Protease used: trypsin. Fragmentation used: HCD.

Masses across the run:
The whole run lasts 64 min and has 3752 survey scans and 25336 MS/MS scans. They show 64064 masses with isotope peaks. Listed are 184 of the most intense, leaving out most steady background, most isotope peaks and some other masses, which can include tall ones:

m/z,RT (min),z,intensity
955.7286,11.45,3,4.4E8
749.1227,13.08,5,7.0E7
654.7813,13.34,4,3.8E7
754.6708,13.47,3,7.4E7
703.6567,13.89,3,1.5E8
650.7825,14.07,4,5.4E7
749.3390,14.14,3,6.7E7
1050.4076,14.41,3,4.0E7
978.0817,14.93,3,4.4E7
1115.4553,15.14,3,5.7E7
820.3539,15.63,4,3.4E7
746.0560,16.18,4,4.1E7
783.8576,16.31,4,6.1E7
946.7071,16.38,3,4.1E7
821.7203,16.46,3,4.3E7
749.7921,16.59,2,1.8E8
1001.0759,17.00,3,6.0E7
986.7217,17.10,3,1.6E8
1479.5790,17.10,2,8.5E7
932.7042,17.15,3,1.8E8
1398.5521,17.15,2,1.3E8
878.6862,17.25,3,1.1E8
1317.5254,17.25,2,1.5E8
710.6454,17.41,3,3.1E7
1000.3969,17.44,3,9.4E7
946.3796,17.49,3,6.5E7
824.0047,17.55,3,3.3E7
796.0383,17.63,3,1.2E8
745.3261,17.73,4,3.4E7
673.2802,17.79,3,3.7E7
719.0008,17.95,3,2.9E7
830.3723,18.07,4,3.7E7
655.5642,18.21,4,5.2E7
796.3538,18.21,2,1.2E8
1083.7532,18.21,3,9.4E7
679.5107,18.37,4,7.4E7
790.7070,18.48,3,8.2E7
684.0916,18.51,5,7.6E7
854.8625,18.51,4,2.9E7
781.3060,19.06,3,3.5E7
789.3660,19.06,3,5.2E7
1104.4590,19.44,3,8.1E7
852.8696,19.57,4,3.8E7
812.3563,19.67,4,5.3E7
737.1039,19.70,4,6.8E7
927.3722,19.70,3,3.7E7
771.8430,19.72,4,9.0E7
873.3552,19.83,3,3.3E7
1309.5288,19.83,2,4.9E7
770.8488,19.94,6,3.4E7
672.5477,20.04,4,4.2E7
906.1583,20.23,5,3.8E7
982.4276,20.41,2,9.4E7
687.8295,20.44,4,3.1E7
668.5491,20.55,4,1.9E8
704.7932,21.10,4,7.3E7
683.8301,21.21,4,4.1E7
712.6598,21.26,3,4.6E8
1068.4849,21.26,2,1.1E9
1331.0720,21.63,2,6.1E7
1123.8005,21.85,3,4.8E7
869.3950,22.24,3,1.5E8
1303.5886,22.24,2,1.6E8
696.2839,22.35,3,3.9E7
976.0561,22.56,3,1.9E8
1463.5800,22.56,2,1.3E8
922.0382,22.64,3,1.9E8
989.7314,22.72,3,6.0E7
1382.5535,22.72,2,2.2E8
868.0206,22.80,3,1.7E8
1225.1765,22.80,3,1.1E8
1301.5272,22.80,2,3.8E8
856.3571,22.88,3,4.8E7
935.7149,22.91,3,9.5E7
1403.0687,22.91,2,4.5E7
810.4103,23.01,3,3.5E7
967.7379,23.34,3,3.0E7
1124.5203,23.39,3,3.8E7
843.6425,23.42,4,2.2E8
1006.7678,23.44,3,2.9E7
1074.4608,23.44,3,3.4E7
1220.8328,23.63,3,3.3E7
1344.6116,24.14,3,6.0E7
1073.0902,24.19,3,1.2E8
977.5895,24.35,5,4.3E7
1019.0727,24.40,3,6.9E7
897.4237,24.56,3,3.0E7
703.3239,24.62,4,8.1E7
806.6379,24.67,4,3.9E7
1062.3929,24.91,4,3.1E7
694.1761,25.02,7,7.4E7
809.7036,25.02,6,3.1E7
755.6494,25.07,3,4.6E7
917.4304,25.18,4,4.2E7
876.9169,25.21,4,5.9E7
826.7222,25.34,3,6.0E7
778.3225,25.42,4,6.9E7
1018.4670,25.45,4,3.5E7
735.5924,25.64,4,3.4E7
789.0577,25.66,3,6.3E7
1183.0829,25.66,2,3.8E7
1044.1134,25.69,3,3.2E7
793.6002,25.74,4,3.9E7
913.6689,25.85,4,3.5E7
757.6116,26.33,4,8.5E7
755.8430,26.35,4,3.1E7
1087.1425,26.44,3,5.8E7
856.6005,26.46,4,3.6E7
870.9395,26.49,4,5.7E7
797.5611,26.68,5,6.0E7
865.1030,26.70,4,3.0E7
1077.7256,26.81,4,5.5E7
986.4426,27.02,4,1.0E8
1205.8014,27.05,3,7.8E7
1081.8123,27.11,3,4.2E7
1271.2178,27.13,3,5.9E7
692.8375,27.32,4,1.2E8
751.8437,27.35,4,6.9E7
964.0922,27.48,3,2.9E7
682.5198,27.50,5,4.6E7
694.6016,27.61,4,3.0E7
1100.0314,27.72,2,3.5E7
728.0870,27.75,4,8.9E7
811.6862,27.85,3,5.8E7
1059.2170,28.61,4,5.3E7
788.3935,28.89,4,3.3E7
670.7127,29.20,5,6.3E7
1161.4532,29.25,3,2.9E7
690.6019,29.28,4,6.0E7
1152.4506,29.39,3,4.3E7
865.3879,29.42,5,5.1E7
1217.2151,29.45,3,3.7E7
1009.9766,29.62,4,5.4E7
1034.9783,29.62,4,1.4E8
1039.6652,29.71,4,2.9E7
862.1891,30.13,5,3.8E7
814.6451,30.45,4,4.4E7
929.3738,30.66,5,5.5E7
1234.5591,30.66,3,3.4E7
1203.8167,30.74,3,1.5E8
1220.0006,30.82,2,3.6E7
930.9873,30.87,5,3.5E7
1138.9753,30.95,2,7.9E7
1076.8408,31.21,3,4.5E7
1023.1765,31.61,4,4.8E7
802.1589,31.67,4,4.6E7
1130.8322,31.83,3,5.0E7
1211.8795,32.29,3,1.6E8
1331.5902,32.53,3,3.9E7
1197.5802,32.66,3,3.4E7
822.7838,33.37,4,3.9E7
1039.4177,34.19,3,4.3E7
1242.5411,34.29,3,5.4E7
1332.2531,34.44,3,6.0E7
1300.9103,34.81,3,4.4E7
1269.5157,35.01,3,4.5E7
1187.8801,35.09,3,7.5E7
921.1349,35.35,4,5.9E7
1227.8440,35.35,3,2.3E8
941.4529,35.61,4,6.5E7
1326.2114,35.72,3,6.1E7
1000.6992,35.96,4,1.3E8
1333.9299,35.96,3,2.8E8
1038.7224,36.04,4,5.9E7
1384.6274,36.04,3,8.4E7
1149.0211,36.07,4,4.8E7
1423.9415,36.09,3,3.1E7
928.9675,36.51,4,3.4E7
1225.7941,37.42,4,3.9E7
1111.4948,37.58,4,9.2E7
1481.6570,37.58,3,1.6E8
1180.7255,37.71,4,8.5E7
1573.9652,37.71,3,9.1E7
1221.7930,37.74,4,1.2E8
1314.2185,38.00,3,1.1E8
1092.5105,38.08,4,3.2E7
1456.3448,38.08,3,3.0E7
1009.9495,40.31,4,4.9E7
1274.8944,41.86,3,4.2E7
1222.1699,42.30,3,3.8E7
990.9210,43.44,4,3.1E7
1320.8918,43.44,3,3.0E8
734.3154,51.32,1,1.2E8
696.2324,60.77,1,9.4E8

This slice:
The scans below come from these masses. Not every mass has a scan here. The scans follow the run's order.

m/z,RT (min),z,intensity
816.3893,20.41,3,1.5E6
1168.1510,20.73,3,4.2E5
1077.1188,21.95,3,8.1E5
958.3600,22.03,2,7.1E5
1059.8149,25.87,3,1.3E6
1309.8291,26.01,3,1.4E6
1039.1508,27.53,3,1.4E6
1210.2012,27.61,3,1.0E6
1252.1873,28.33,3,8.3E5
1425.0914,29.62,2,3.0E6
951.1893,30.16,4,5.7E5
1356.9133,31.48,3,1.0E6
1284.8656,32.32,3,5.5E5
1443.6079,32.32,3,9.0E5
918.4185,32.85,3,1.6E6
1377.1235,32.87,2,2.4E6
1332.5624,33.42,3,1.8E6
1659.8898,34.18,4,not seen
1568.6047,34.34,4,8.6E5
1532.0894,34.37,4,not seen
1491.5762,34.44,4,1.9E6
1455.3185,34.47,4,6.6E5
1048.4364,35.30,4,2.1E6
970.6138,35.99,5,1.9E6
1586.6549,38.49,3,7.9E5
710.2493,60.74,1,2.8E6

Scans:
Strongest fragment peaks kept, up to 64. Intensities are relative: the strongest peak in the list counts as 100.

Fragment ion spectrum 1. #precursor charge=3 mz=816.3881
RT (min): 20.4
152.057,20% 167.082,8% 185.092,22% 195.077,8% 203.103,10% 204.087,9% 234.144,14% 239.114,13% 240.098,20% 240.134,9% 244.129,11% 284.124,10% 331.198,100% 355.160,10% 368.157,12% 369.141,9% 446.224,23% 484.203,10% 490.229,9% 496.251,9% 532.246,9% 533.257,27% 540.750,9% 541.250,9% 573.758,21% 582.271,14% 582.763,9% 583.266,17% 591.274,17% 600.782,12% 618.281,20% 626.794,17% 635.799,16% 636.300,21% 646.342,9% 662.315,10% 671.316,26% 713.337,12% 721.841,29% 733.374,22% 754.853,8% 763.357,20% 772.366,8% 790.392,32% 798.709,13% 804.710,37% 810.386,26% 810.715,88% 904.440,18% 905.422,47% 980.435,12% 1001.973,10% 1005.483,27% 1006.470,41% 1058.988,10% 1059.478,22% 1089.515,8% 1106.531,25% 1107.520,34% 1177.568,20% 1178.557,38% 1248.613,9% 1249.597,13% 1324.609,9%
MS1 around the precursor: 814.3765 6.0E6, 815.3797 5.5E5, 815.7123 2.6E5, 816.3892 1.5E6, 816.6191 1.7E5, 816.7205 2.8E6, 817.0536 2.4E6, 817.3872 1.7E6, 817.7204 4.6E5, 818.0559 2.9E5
Top hit: QQEKPEGAETTAATTNGSLSDPSK (prob. 0.99)
Ion assignments:
internal PS-H2O 167.082
internal PS 185.092
internal TT 203.103
y2 234.144
b2-H2O 239.114
b2-NH3 240.098
internal TAA 244.129
internal PEG 284.124
y3 331.198
internal PEGA 355.160
b3-H2O 368.157
b3-NH3 369.141
y4 446.224
internal PEGAE 484.203
b9-H2O++ 490.229
b4-H2O 496.251
y5 533.257
b10-H2O++ 540.750
b10-H2O++ 13C 541.250
b11-H2O++ 591.274
b12-H2O++ 626.794
b12++ 635.799
b12++ 13C 636.300
y6 646.342
b13-H2O++ 662.315
b13++ 671.316
b14++ 721.841
y7 733.374
b15-H2O++ 763.357
b15++ 772.366
y8 790.392
prec-H2O+++ 810.386
prec-NH3+++ 810.715
y9 904.440
b9-NH3 980.435
y10 1005.483
b21++ 1058.988
y11-NH3 1089.515
y11 1106.531
b22++ 1107.520
y12 1177.568
y13 1248.613
b13-NH3 1324.609

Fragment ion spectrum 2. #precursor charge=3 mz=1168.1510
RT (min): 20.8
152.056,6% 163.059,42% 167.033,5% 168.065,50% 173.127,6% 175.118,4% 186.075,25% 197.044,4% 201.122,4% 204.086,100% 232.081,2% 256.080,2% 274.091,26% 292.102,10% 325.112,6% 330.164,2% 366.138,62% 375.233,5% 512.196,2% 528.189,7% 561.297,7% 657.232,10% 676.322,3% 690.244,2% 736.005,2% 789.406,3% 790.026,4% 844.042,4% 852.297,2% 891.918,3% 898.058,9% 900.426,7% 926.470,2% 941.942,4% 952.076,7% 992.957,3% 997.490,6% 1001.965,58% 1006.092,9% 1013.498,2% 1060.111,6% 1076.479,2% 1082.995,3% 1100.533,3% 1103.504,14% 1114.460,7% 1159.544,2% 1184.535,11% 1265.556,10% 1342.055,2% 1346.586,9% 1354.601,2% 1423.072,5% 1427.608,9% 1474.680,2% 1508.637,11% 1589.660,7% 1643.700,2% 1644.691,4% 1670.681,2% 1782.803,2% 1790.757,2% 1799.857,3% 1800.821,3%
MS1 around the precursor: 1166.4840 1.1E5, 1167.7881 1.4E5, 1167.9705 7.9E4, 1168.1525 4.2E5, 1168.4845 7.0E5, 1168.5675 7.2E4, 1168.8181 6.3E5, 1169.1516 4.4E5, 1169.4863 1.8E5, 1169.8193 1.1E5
Top hit: SLEAQGNSSHLDADTVR, glycosylated (about 1703 Da of glycan, composition uncertain) (prob. 0.90)
Ion assignments:
oxonium HexNAc-2H2O 168.065
a2 173.127
y1 175.118
oxonium HexNAc-H2O 186.075
b2 201.122
oxonium HexNAc 204.086
b3 330.164
oxonium HexHexNAc 366.138
y3 375.233
oxonium Hex2HexNAc 528.189
y5 561.297
y6 676.322
Y2+++ 736.005
y7 789.406
Y3+++ 790.026
Y4+++ 844.042
Y5+++ 898.058
Y0++ 900.426
y8 926.470
Y1++ 1001.965
y9 1013.498
y10 1100.533
Y2++ 1103.504
Y3++ 1184.535
Y4++ 1265.556
Y5++ 1346.586
Y0 1799.857

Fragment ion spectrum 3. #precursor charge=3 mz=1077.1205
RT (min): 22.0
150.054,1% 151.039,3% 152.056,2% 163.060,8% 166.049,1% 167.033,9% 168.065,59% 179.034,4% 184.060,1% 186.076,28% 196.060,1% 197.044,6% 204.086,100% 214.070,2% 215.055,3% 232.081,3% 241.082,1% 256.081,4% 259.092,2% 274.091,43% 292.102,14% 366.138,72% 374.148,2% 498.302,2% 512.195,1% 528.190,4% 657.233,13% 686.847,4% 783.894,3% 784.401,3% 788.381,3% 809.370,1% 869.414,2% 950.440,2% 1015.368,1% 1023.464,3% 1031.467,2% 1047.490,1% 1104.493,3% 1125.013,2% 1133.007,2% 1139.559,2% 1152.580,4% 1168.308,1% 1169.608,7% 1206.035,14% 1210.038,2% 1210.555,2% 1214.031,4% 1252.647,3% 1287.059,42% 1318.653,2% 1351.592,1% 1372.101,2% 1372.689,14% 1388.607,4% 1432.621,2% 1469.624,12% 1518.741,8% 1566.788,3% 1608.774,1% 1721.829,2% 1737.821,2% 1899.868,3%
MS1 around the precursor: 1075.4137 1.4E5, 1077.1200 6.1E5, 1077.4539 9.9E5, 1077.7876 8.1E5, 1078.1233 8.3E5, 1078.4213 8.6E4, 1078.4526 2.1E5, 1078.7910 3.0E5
Top hit: NMQIAN[+2059.7349]HTLK (prob. 0.90)
Ion assignments:
oxonium HexNAc-2H2O 168.065
oxonium HexNAc-H2O 186.076
oxonium HexNAc 204.086
oxonium NeuAc-H2O 274.091
oxonium NeuAc 292.102
oxonium HexHexNAc 366.138
b3 374.148
y4 498.302
oxonium HexHexNAcFuc 512.195
oxonium Hex2HexNAc 528.190
oxonium HexHexNAcNeuAc 657.233
Y1++ 686.847
Y2++ 788.381
b7 809.370
Y3++ 869.414
Y4++ 950.440
Y5++ 1031.467
Y0 1169.608
Y1 1372.689
Y1+Fuc 1518.741
Y2+Fuc 1721.829
Y3 1737.821
Y4 1899.868

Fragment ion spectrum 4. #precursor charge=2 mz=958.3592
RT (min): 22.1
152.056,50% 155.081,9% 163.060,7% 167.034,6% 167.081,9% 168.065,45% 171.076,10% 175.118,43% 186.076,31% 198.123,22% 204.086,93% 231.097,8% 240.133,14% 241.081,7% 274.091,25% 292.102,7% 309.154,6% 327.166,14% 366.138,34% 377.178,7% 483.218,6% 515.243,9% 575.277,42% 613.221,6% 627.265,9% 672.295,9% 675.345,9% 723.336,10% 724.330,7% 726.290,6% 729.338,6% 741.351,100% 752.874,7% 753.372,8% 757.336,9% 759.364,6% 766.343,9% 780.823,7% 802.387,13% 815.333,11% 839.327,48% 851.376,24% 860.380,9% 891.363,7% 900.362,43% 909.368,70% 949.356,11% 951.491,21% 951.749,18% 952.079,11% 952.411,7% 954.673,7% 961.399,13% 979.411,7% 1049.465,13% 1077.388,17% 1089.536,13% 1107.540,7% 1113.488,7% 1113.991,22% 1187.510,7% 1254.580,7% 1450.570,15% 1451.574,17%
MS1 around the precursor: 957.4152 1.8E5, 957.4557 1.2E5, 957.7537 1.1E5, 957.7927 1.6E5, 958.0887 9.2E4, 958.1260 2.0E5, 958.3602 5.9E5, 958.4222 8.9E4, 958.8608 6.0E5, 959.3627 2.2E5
Top hit: TSS[+79.9663]KES[+79.9663]SPIPS[+79.9663]PTSDR (prob. 0.35); TSS[+79.9663]KESS[+79.9663]PIPS[+79.9663]PTSDR (prob. 0.35); TS[+79.9663]SKES[+79.9663]SPIPS[+79.9663]PTSDR (prob. 0.10); T[+79.9663]SSKESS[+79.9663]PIPS[+79.9663]PTSDR (prob. 0.05); other (prob. 0.15)
Ion assignments (best match):
b2-H2O 171.076
y1 175.118
y3 377.178
b5-H3PO4 515.243
y5 575.277
b5 613.221
y7-H3PO4 741.351
y13++ 780.823
y14-H3PO4++ 815.333
y7 839.327
prec-H3PO4++ 909.368
prec-H2O++ 949.356
y9-H3PO4 951.491
y8 952.411
b9-H3PO4 979.411
y9 1049.465
b9 1077.388

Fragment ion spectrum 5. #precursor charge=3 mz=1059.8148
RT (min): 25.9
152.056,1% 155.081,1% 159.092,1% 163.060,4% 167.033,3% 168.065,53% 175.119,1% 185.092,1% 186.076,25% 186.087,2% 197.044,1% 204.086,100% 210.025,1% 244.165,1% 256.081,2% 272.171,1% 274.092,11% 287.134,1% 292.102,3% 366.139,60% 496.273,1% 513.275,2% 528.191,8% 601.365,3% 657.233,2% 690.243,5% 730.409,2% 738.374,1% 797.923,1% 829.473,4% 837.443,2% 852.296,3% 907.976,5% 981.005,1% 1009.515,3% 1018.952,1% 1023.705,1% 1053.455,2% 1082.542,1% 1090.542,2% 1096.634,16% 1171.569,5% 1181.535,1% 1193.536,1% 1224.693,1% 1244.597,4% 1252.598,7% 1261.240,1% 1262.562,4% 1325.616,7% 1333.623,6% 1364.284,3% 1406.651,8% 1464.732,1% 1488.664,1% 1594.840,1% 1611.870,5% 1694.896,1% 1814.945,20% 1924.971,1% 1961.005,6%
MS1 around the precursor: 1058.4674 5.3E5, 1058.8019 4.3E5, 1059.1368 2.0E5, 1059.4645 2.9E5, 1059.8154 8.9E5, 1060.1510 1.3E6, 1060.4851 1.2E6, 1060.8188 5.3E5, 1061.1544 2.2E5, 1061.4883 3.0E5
Top hit: ANTTQPGIVEGGQVLK carrying about 1566 Da of N-glycan of unsettled composition (prob. 0.90)
Ion assignments:
internal PG 155.081
oxonium HexNAc-2H2O 168.065
oxonium HexNAc-H2O 186.076
b2 186.087
oxonium HexNAc 204.086
y4++ 244.165
b3 287.134
oxonium HexHexNAc 366.139
internal PGIVE 496.273
oxonium Hex2HexNAc 528.191
y6 601.365
y7 730.409
y8 829.473
Y1++ 907.976
Y1+Fuc++ 981.005
Y2++ 1009.515
Y2+Fuc++ 1082.542
Y3++ 1090.542
y11 1096.634
Y4++ 1171.569
y12 1224.693
Y5++ 1252.598
Y0 1611.870
Y1 1814.945
Y1+Fuc 1961.005

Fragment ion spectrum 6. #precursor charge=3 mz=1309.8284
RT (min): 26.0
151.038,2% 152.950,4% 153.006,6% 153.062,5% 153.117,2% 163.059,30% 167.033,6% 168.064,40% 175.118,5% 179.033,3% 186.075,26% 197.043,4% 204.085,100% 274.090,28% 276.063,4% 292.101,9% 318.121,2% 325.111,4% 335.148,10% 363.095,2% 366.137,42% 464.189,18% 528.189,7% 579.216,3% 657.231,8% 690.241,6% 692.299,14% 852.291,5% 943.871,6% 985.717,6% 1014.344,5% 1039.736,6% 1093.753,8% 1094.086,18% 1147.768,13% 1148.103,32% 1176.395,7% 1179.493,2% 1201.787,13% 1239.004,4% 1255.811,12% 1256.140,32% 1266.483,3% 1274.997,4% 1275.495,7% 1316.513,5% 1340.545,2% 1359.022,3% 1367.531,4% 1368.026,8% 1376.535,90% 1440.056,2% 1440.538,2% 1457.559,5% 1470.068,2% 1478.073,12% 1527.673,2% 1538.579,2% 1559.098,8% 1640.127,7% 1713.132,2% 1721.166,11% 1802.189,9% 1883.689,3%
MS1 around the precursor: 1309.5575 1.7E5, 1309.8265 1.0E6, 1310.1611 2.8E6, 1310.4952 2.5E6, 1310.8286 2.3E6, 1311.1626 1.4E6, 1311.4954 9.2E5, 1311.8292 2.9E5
Top hit: C[+57.0215]DSGFALDSEERNC[+57.0215]TDIDEC[+57.0215]R, glycosylated (about 1378 Da of glycan, composition uncertain) (prob. 0.90)
Ion assignments:
oxonium HexNAc-2H2O 168.064
y1 175.118
oxonium HexNAc-H2O 186.075
oxonium HexNAc 204.085
b2 276.063
y2-NH3 318.121
y2 335.148
b3 363.095
oxonium HexHexNAc 366.137
y3 464.189
oxonium Hex2HexNAc 528.189
y4 579.216
y5 692.299
Y2+++ 985.717
Y3+++ 1039.736
Y4+++ 1093.753
Y4+++ 13C 1094.086
Y5+++ 1147.768
Y5+++ 13C 1148.103
Y0++ 1274.997
Y0++ 13C 1275.495
Y1++ 1376.535
Y2++ 1478.073
Y3++ 1559.098
Y4++ 1640.127

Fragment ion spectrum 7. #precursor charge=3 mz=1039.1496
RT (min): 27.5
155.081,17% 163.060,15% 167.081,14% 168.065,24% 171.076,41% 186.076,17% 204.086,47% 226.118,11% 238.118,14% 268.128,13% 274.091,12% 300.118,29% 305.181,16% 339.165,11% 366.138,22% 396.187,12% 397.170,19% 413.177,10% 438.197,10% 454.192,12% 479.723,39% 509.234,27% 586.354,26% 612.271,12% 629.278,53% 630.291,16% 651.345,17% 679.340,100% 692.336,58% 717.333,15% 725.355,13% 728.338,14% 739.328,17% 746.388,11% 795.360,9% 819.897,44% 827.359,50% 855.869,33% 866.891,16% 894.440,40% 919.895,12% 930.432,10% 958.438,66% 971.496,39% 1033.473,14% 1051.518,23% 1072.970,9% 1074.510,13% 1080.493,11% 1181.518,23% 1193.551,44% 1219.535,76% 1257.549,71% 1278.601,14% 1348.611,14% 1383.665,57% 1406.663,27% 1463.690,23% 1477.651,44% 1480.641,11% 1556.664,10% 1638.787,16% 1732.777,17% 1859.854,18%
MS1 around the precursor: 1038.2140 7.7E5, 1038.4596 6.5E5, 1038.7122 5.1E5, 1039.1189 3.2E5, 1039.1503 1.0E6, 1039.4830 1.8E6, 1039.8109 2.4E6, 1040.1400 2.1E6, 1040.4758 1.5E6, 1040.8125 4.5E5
Top hit: ATQSHSISSSSFGAEPSAPGGGGSPGAC[+57.0215]PALGTK (prob. 0.90)
Ion assignments:
b2-H2O 155.081
internal APG 226.118
y3 305.181
internal PGGGGS 413.177
y6 586.354
b6 612.271
y16++ 692.336
b7 725.355
b15++ 739.328
y7 746.388
b8-NH3 795.360
y19++ 819.897
b18++ 866.891
y10 971.496
prec-NH3+++ 1033.473
b24++ 1072.970
b14 1348.611
y16 1383.665
b15 1477.651
y19 1638.787
b18 1732.777

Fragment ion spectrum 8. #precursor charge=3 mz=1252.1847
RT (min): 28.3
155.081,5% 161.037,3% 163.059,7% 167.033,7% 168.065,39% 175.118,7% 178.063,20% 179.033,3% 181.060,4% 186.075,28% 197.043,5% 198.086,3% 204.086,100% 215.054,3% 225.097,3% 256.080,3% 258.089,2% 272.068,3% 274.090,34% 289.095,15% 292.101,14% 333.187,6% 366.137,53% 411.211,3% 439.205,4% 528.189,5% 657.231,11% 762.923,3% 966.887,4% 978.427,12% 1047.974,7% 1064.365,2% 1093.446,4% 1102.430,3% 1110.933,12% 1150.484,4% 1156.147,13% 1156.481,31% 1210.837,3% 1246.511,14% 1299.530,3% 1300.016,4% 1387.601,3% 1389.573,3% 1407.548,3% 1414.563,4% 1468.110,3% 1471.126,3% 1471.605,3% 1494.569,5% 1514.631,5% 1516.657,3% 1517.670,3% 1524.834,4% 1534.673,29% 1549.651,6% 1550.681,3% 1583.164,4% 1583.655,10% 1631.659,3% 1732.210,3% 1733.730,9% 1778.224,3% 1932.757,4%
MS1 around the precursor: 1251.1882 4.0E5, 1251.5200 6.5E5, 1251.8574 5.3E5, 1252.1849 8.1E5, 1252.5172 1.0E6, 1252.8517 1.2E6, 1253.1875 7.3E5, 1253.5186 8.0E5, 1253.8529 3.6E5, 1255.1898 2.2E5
Top hit: C[+57.0215]QPGFHSLTEAGC[+57.0215]RPC[+57.0215]SC[+57.0215]DPSGSIDEC[+57.0215]NIETGR (prob. 0.90)
Ion assignments:
y1 175.118
b2-NH3 272.068
b2 289.095
y3 333.187
internal PGFH 439.205
y8 978.427
y9 1093.446
b19-NH3++ 1102.430
b19++ 1110.933
y31+++ 1156.147
y31+++ 13C 1156.481
prec-NH3+++ 1246.511
y23++ 1299.530
y25++ 1414.563
y27++ 1514.631
y14-H2O 1516.657
y14-H2O 13C 1517.670
y14 1534.673
y28++ 1583.164
y28++ 13C 1583.655
y31++ 1733.730

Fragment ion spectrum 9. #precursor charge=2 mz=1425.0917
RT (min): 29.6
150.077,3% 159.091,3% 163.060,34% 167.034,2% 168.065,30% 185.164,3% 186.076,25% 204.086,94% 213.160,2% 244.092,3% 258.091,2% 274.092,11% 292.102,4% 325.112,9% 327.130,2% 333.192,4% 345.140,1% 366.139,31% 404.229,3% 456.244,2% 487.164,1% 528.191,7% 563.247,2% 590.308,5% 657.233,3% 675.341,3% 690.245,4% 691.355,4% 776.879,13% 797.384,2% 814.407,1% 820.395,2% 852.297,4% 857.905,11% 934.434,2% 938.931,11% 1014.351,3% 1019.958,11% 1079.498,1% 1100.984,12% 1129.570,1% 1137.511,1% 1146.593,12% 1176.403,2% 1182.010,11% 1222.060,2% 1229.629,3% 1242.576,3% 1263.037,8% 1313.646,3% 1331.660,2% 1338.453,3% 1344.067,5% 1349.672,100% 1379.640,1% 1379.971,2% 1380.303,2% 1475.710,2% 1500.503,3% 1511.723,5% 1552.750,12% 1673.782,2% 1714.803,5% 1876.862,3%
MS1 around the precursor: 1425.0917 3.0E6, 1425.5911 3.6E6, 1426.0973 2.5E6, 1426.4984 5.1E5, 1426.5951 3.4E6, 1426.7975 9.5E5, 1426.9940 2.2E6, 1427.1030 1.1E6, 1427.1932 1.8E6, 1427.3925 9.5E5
Top hit: VINETWAWK, glycosylated (about 1703 Da of glycan, composition uncertain) (prob. 0.90)
Ion assignments:
W immonium 159.091
oxonium HexNAc-2H2O 168.065
a2 185.164
oxonium HexNAc-H2O 186.076
oxonium HexNAc 204.086
b2 213.160
internal NE 244.092
internal NET-H2O 327.130
y2 333.192
internal NET 345.140
oxonium HexHexNAc 366.139
y3 404.229
b4 456.244
oxonium Hex2HexNAc 528.191
y4 590.308
Y1++ 675.341
y5 691.355
Y2++ 776.879
b7-NH3 797.384
b7 814.407
y6 820.395
Y3++ 857.905
y7 934.434
Y4++ 938.931
Y5++ 1019.958
Y0 1146.593
Y1 1349.672
Y2 1552.750
Y3 1714.803
Y4 1876.862

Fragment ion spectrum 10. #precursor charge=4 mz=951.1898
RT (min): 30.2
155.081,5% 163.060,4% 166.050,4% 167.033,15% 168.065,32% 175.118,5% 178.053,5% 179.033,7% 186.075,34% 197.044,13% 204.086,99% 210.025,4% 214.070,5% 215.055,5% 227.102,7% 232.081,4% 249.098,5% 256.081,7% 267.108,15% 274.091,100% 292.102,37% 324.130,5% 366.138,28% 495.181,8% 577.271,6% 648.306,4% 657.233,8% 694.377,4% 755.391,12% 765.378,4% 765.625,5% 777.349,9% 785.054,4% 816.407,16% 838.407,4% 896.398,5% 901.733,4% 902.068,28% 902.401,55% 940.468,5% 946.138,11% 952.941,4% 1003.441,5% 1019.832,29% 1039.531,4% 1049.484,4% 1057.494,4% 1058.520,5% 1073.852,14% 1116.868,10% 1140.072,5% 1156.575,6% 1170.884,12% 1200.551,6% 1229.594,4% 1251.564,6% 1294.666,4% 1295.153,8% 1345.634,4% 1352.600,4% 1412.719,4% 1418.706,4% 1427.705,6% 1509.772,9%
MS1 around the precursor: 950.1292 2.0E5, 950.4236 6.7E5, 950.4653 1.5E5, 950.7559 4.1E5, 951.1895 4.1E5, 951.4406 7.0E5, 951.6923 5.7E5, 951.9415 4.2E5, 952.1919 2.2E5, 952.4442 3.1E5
Top hit: unassigned

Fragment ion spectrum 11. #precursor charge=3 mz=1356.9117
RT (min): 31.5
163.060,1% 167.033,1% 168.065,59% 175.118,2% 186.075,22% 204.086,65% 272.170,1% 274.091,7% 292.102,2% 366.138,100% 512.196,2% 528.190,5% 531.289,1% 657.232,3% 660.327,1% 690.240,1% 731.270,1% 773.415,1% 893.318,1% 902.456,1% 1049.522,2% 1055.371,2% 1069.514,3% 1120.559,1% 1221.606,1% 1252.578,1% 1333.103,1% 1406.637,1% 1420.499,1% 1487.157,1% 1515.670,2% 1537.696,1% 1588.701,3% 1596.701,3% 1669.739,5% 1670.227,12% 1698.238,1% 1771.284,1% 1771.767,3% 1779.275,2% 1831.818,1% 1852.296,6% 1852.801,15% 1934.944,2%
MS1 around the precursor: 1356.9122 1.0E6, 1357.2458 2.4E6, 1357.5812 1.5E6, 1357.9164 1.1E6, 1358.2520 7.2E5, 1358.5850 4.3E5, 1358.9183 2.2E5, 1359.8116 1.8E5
Top hit: TLAGENQTAFEIEELNR with an N-glycan of about 2134 Da, composition not settled (prob. 0.90)
Ion assignments:
oxonium HexNAc-2H2O 168.065
y1 175.118
oxonium HexNAc-H2O 186.075
oxonium HexNAc 204.086
oxonium HexHexNAc 366.138
oxonium HexHexNAcFuc 512.196
oxonium Hex2HexNAc 528.190
y4 531.289
y5 660.327
y6 773.415
y7 902.456
y8 1049.522
Y1++ 1069.514
y9 1120.559
y10 1221.606
Y4++ 1333.103
Y0 1934.944

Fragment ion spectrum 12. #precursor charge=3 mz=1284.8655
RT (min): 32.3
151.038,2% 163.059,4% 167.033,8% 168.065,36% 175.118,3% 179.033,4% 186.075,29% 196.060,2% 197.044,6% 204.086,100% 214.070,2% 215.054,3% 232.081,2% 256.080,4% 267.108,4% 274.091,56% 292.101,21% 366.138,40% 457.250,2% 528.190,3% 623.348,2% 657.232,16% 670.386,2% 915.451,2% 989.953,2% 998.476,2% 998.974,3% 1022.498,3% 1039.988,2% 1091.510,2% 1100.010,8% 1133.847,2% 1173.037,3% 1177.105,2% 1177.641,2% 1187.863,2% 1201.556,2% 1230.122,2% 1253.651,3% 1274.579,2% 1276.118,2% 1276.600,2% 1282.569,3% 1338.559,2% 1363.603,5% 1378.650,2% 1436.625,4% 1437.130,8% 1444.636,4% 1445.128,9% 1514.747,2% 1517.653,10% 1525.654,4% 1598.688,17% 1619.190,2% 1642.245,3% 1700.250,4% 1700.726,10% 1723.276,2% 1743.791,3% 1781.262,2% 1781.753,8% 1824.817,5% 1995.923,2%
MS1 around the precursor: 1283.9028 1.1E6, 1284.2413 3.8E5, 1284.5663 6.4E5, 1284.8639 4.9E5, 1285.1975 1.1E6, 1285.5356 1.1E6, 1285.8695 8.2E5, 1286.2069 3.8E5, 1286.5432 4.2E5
Top hit: HEN[+1856.6556]TSSSPIQYEFSLTR (prob. 0.90)
Ion assignments:
oxonium HexNAc-2H2O 168.065
y1 175.118
oxonium HexNAc-H2O 186.075
oxonium HexNAc 204.086
b2 267.108
oxonium NeuAc-H2O 274.091
oxonium NeuAc 292.101
oxonium HexHexNAc 366.138
oxonium Hex2HexNAc 528.190
y5 623.348
oxonium HexHexNAcNeuAc 657.232
y7 915.451
Y0++ 998.476
Y0++ 13C 998.974
Y1++ 1100.010
Y1+Fuc++ 1173.037
Y2++ 1201.556
y10 1253.651
Y2+Fuc++ 1274.579
Y3++ 1282.569
Y4++ 1363.603
Y5++ 1444.636
Y5++ 13C 1445.128
y13 1514.747
Y0 1995.923

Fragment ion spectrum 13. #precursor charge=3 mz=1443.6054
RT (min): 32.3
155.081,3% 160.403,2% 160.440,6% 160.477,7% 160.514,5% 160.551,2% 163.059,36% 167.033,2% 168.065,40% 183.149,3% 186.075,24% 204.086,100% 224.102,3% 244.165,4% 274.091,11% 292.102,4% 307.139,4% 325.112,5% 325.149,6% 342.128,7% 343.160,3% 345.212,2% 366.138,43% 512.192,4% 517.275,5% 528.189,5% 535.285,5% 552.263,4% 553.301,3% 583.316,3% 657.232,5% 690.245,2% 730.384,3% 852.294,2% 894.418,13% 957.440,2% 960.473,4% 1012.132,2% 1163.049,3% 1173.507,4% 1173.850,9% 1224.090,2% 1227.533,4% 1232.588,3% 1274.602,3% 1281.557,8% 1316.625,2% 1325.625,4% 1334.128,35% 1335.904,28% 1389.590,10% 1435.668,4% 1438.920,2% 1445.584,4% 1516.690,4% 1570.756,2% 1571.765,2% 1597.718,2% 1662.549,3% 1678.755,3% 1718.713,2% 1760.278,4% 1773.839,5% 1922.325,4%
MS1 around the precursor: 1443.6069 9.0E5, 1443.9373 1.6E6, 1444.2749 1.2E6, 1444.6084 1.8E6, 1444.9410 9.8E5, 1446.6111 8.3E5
Top hit: GPSTPLPEDPNWNVTEFHTTPK plus an N-glycan near 1865 Da; its composition is open (prob. 0.90)
Ion assignments:
b2 155.081
oxonium HexNAc-2H2O 168.065
oxonium HexNAc-H2O 186.075
oxonium HexNAc 204.086
b3-H2O 224.102
y2 244.165
b4-H2O 325.149
internal PED 342.128
b4 343.160
y3 345.212
oxonium HexHexNAc 366.138
oxonium Hex2HexNAc 528.189
b6-H2O 535.285
internal PLPED 552.263
b6 553.301
y5 583.316
y6 730.384
b9 894.418
Y2+++ 957.440
y8 960.473
Y0++ 1232.588
Y1++ 1334.128
Y2++ 1435.668
Y3++ 1516.690
y13 1570.756
y13 13C 1571.765
Y4++ 1597.718
Y5++ 1678.755

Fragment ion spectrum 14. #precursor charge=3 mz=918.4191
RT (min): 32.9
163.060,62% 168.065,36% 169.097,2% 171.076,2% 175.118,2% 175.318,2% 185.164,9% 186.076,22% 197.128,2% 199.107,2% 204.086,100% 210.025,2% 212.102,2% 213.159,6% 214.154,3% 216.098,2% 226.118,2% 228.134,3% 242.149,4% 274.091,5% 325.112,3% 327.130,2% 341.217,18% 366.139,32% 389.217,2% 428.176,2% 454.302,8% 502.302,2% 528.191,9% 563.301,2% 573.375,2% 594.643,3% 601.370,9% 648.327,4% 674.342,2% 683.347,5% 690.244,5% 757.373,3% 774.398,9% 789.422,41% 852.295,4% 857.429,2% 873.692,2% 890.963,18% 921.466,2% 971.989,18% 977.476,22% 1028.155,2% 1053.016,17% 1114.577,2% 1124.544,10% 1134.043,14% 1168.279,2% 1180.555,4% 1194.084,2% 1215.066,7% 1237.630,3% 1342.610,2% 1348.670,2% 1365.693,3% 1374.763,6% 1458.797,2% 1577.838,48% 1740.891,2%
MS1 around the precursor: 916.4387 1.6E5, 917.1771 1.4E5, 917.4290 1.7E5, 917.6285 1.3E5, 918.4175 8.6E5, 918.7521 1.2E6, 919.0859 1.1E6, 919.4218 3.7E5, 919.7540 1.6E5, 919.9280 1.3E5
Top hit: LVQLFPNDTSLK, glycosylated (about 1378 Da of glycan, composition uncertain) (prob. 0.90)
Ion assignments:
oxonium HexNAc-2H2O 168.065
a2 185.164
oxonium HexNAc-H2O 186.076
oxonium HexNAc 204.086
internal PN 212.102
b2 213.159
internal QL-CO 214.154
internal VQ 228.134
internal QL 242.149
internal PND 327.130
b3 341.217
oxonium HexHexNAc 366.139
internal QLF 389.217
internal PNDT 428.176
b4 454.302
oxonium Hex2HexNAc 528.191
y5 563.301
a5 573.375
b5 601.370
Y3+++ 648.327
y7-NH3 757.373
y7 774.398
Y1++ 789.422
Y2++ 890.963
y8 921.466
Y3++ 971.989
Y4++ 1053.016
Y5++ 1134.043
Y0 1374.763
Y1 1577.838

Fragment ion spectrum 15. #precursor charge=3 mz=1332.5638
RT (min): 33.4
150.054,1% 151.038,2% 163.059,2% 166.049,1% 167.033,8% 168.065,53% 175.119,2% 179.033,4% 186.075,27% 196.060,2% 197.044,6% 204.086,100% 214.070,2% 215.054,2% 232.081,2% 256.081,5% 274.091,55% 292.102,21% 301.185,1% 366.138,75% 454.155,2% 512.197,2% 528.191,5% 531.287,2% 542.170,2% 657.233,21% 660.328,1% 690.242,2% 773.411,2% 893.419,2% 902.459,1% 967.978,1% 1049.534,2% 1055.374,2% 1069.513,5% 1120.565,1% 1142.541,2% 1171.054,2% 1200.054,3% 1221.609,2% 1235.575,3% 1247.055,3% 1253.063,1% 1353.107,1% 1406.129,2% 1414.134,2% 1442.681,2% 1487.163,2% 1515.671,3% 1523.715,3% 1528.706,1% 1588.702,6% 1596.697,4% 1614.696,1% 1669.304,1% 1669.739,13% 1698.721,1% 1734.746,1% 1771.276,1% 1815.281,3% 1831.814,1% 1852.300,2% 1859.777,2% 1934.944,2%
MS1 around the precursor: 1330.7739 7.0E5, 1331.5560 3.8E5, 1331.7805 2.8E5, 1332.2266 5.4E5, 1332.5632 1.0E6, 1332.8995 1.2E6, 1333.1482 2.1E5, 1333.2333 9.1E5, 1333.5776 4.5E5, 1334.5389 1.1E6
Top hit: TLAGEN[+2059.7349]QTAFEIEELNR with an M+1 precursor (prob. 0.90)
Ion assignments:
oxonium HexNAc-2H2O 168.065
y1 175.119
oxonium HexNAc-H2O 186.075
oxonium HexNAc 204.086
oxonium NeuAc-H2O 274.091
oxonium NeuAc 292.102
oxonium HexHexNAc 366.138
oxonium HexHexNAcFuc 512.197
oxonium Hex2HexNAc 528.191
y4 531.287
oxonium HexHexNAcNeuAc 657.233
y5 660.328
y6 773.411
y7 902.459
Y0++ 967.978
y8 1049.534
Y1++ 1069.513
y9 1120.565
Y1+Fuc++ 1142.541
Y2++ 1171.054
y10 1221.609
Y5++ 1414.134
b14-H2O 1515.671
Y0 1934.944

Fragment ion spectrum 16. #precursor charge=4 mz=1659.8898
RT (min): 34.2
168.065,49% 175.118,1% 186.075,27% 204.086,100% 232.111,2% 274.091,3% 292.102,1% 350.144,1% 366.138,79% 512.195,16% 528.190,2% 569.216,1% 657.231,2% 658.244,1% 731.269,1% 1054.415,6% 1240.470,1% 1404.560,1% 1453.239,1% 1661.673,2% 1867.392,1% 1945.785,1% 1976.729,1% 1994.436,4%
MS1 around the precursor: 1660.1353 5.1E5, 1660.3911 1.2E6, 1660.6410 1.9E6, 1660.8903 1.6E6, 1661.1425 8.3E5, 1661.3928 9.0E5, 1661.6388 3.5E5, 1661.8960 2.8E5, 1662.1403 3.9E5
Top hit: unassigned

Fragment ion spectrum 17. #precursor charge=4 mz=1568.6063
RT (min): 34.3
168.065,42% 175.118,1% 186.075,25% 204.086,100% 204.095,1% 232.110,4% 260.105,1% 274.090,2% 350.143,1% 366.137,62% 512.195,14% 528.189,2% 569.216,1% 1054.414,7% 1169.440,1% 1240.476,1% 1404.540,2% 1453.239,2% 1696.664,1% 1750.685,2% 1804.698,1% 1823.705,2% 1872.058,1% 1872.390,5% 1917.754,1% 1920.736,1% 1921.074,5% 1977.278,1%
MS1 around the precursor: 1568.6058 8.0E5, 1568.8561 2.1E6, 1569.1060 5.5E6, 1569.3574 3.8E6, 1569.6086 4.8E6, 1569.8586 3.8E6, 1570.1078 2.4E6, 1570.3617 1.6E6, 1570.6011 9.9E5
Top hit: unidentified

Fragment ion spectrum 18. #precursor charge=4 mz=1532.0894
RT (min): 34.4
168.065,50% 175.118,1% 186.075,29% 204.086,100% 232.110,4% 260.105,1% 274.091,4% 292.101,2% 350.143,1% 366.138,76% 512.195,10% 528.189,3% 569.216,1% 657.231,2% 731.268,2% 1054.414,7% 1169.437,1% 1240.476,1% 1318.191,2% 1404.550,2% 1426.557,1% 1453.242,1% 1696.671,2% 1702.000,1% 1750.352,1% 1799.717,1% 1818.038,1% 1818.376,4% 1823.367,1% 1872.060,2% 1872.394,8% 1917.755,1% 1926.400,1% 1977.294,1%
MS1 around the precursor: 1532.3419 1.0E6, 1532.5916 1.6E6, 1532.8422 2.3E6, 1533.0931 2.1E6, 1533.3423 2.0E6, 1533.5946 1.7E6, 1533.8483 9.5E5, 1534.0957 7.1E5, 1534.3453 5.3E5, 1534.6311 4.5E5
Top hit: no confident match

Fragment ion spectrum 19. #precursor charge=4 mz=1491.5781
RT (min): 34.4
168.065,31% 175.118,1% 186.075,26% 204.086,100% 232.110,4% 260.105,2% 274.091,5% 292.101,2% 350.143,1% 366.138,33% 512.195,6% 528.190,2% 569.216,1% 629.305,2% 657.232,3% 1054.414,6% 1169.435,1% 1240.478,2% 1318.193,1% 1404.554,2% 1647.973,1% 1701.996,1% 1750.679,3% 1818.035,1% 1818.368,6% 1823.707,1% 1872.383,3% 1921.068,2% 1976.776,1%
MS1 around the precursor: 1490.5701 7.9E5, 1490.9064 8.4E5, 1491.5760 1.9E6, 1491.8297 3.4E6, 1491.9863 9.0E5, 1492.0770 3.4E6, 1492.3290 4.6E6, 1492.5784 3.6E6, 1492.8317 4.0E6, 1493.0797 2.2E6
Top hit: none found

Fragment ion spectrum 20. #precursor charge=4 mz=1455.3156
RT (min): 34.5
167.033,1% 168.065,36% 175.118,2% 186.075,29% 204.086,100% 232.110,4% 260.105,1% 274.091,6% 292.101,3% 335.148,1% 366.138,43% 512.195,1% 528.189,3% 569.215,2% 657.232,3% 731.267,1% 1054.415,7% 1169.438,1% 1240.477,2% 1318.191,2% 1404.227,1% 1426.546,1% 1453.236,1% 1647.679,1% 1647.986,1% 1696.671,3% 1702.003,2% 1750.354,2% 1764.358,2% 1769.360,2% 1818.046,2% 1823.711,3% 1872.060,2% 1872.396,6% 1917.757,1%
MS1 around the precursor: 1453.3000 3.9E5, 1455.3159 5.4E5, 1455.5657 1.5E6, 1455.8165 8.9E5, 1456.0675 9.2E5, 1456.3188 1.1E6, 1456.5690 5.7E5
Top hit: unassigned

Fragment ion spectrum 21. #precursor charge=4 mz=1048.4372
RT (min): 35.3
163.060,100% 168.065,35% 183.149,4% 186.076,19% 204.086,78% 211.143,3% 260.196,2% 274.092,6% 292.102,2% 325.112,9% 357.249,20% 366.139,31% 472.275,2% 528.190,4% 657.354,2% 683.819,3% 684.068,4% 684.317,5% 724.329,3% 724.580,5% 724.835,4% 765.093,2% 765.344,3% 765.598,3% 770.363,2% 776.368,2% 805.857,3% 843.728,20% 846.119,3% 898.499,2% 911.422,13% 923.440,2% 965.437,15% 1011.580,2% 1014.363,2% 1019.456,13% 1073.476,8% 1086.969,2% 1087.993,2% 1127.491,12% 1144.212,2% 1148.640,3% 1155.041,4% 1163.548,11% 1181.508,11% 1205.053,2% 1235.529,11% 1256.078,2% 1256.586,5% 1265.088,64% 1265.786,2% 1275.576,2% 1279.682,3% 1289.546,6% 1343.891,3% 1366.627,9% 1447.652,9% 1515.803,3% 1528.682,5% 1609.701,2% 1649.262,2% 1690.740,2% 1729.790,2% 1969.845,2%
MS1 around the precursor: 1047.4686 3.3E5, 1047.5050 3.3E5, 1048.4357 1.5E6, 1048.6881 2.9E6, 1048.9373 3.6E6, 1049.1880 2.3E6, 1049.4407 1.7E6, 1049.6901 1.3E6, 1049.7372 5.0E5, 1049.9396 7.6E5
Top hit: YGNMTEDHVMHLLQNADPLK, glycosylated (about 1865 Da of glycan, composition uncertain) (prob. 0.90)
Ion assignments:
oxonium HexNAc-2H2O 168.065
internal PL-CO 183.149
oxonium HexNAc-H2O 186.076
oxonium HexNAc 204.086
internal PL 211.143
y2 260.196
y3 357.249
oxonium HexHexNAc 366.139
y4 472.275
oxonium Hex2HexNAc 528.190
y6 657.354
Y2++++ 683.819
Y2++++ 13C 684.068
Y2++++ 13C2 684.317
Y3++++ 724.329
Y3++++ 13C 724.580
Y3++++ 13C2 724.835
Y1+++ 843.728
y8 898.499
Y2+++ 911.422
Y3+++ 965.437
y9 1011.580
Y4+++ 1019.456
Y5+++ 1073.476
y10 1148.640
Y0++ 1163.548
Y1++ 1265.088
y11 1279.682
Y2++ 1366.627
Y3++ 1447.652
y13 1515.803
Y4++ 1528.682
Y5++ 1609.701
b17 1969.845

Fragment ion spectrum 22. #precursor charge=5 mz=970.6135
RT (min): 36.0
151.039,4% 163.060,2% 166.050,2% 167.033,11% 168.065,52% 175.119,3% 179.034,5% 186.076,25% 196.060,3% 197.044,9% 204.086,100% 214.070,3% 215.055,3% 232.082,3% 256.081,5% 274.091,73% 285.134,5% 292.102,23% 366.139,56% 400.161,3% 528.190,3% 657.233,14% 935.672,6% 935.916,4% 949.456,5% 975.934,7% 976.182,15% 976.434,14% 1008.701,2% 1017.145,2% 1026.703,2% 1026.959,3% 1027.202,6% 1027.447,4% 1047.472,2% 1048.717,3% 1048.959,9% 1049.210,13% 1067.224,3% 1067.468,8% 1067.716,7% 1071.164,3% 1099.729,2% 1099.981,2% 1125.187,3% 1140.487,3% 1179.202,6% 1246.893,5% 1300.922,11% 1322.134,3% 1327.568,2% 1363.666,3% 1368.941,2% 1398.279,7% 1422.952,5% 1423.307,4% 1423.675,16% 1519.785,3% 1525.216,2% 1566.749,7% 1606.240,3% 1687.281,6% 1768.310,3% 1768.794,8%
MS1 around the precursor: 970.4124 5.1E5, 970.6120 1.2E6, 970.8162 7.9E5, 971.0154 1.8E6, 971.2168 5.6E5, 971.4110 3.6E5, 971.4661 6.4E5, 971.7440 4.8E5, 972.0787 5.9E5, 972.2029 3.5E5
Top hit: unassigned

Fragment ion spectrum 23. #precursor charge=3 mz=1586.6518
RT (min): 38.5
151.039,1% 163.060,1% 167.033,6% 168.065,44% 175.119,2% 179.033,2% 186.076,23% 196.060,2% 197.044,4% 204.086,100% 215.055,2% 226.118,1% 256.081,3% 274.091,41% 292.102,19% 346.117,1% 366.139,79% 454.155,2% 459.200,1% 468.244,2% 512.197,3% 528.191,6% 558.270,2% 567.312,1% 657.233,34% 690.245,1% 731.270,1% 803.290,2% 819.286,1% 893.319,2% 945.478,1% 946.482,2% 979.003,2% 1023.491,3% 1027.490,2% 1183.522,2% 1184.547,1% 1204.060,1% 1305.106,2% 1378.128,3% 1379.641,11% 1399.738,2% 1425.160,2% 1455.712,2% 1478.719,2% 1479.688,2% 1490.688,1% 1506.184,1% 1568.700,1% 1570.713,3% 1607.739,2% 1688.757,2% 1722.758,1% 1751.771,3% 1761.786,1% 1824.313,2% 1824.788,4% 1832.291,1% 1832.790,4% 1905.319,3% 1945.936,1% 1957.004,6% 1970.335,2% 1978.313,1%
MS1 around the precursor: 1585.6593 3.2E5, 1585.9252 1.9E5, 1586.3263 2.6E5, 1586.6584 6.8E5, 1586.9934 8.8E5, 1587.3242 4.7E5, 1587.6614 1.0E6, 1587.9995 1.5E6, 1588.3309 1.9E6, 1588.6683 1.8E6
Top hit: N[+2350.8304]VSC[+57.0215]PQLEVPVC[+57.0215]PSGFQLSC[+57.0215]K with an M+1 precursor (prob. 0.90)
Ion assignments:
oxonium HexNAc-2H2O 168.065
oxonium HexNAc-H2O 186.076
oxonium HexNAc 204.086
internal PQ 226.118
oxonium NeuAc-H2O 274.091
oxonium NeuAc 292.102
oxonium HexHexNAc 366.139
internal PQLE 468.244
oxonium HexHexNAcFuc 512.197
oxonium Hex2HexNAc 528.191
internal PQLEV 567.312
oxonium HexHexNAcNeuAc 657.233
y9 1023.491
b9 1027.490
y10 1183.522
Y1++ 1305.106
Y1+Fuc++ 1378.128
y12 1379.641
y13 1478.719
Y2+Fuc++ 1479.688
Y4++ 1568.700
y14 1607.739
y17 1945.936

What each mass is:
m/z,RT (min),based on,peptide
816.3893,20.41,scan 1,QQEKPEGAETTAATTNGSLSDPSK
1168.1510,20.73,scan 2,"SLEAQGNSSHLDADTVR, glycosylated (about 1703 Da of glycan, composition uncertain)"
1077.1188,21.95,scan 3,NMQIAN[+2059.7349]HTLK
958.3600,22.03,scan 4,TSS[+79.9663]KES[+79.9663]SPIPS[+79.9663]PTSDR (site uncertain)
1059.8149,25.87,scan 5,ANTTQPGIVEGGQVLK plus an N-glycan near 1566 Da; its composition is open
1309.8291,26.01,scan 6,C[+57.0215]DSGFALDSEERNC[+57.0215]TDIDEC[+57.0215]R carrying about 1378 Da of N-glycan of unsettled composition
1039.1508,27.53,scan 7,ATQSHSISSSSFGAEPSAPGGGGSPGAC[+57.0215]PALGTK
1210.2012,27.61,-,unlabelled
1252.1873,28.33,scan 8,C[+57.0215]QPGFHSLTEAGC[+57.0215]RPC[+57.0215]SC[+57.0215]DPSGSIDEC[+57.0215]NIETGR
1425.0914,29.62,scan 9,"VINETWAWK with an N-glycan of about 1703 Da, composition not settled"
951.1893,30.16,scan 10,unlabelled
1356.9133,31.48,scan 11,"TLAGENQTAFEIEELNR, glycosylated (about 2134 Da of glycan, composition uncertain)"
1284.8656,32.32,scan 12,HEN[+1856.6556]TSSSPIQYEFSLTR
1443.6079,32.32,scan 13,GPSTPLPEDPNWNVTEFHTTPK plus an N-glycan near 1865 Da; its composition is open
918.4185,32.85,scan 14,"LVQLFPNDTSLK, glycosylated (about 1378 Da of glycan, composition uncertain)"
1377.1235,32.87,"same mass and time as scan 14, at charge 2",LVQLFPNDTSLK plus an N-glycan near 1378 Da; its composition is open
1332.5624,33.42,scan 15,TLAGEN[+2059.7349]QTAFEIEELNR with an M+1 precursor
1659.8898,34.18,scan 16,unlabelled
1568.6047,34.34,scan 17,unlabelled
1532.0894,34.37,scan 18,unlabelled
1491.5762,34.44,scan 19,unlabelled
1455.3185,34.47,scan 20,unlabelled
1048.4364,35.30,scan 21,YGNMTEDHVMHLLQNADPLK carrying about 1865 Da of N-glycan of unsettled composition
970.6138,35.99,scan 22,unlabelled
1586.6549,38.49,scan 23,N[+2350.8304]VSC[+57.0215]PQLEVPVC[+57.0215]PSGFQLSC[+57.0215]K with an M+1 precursor
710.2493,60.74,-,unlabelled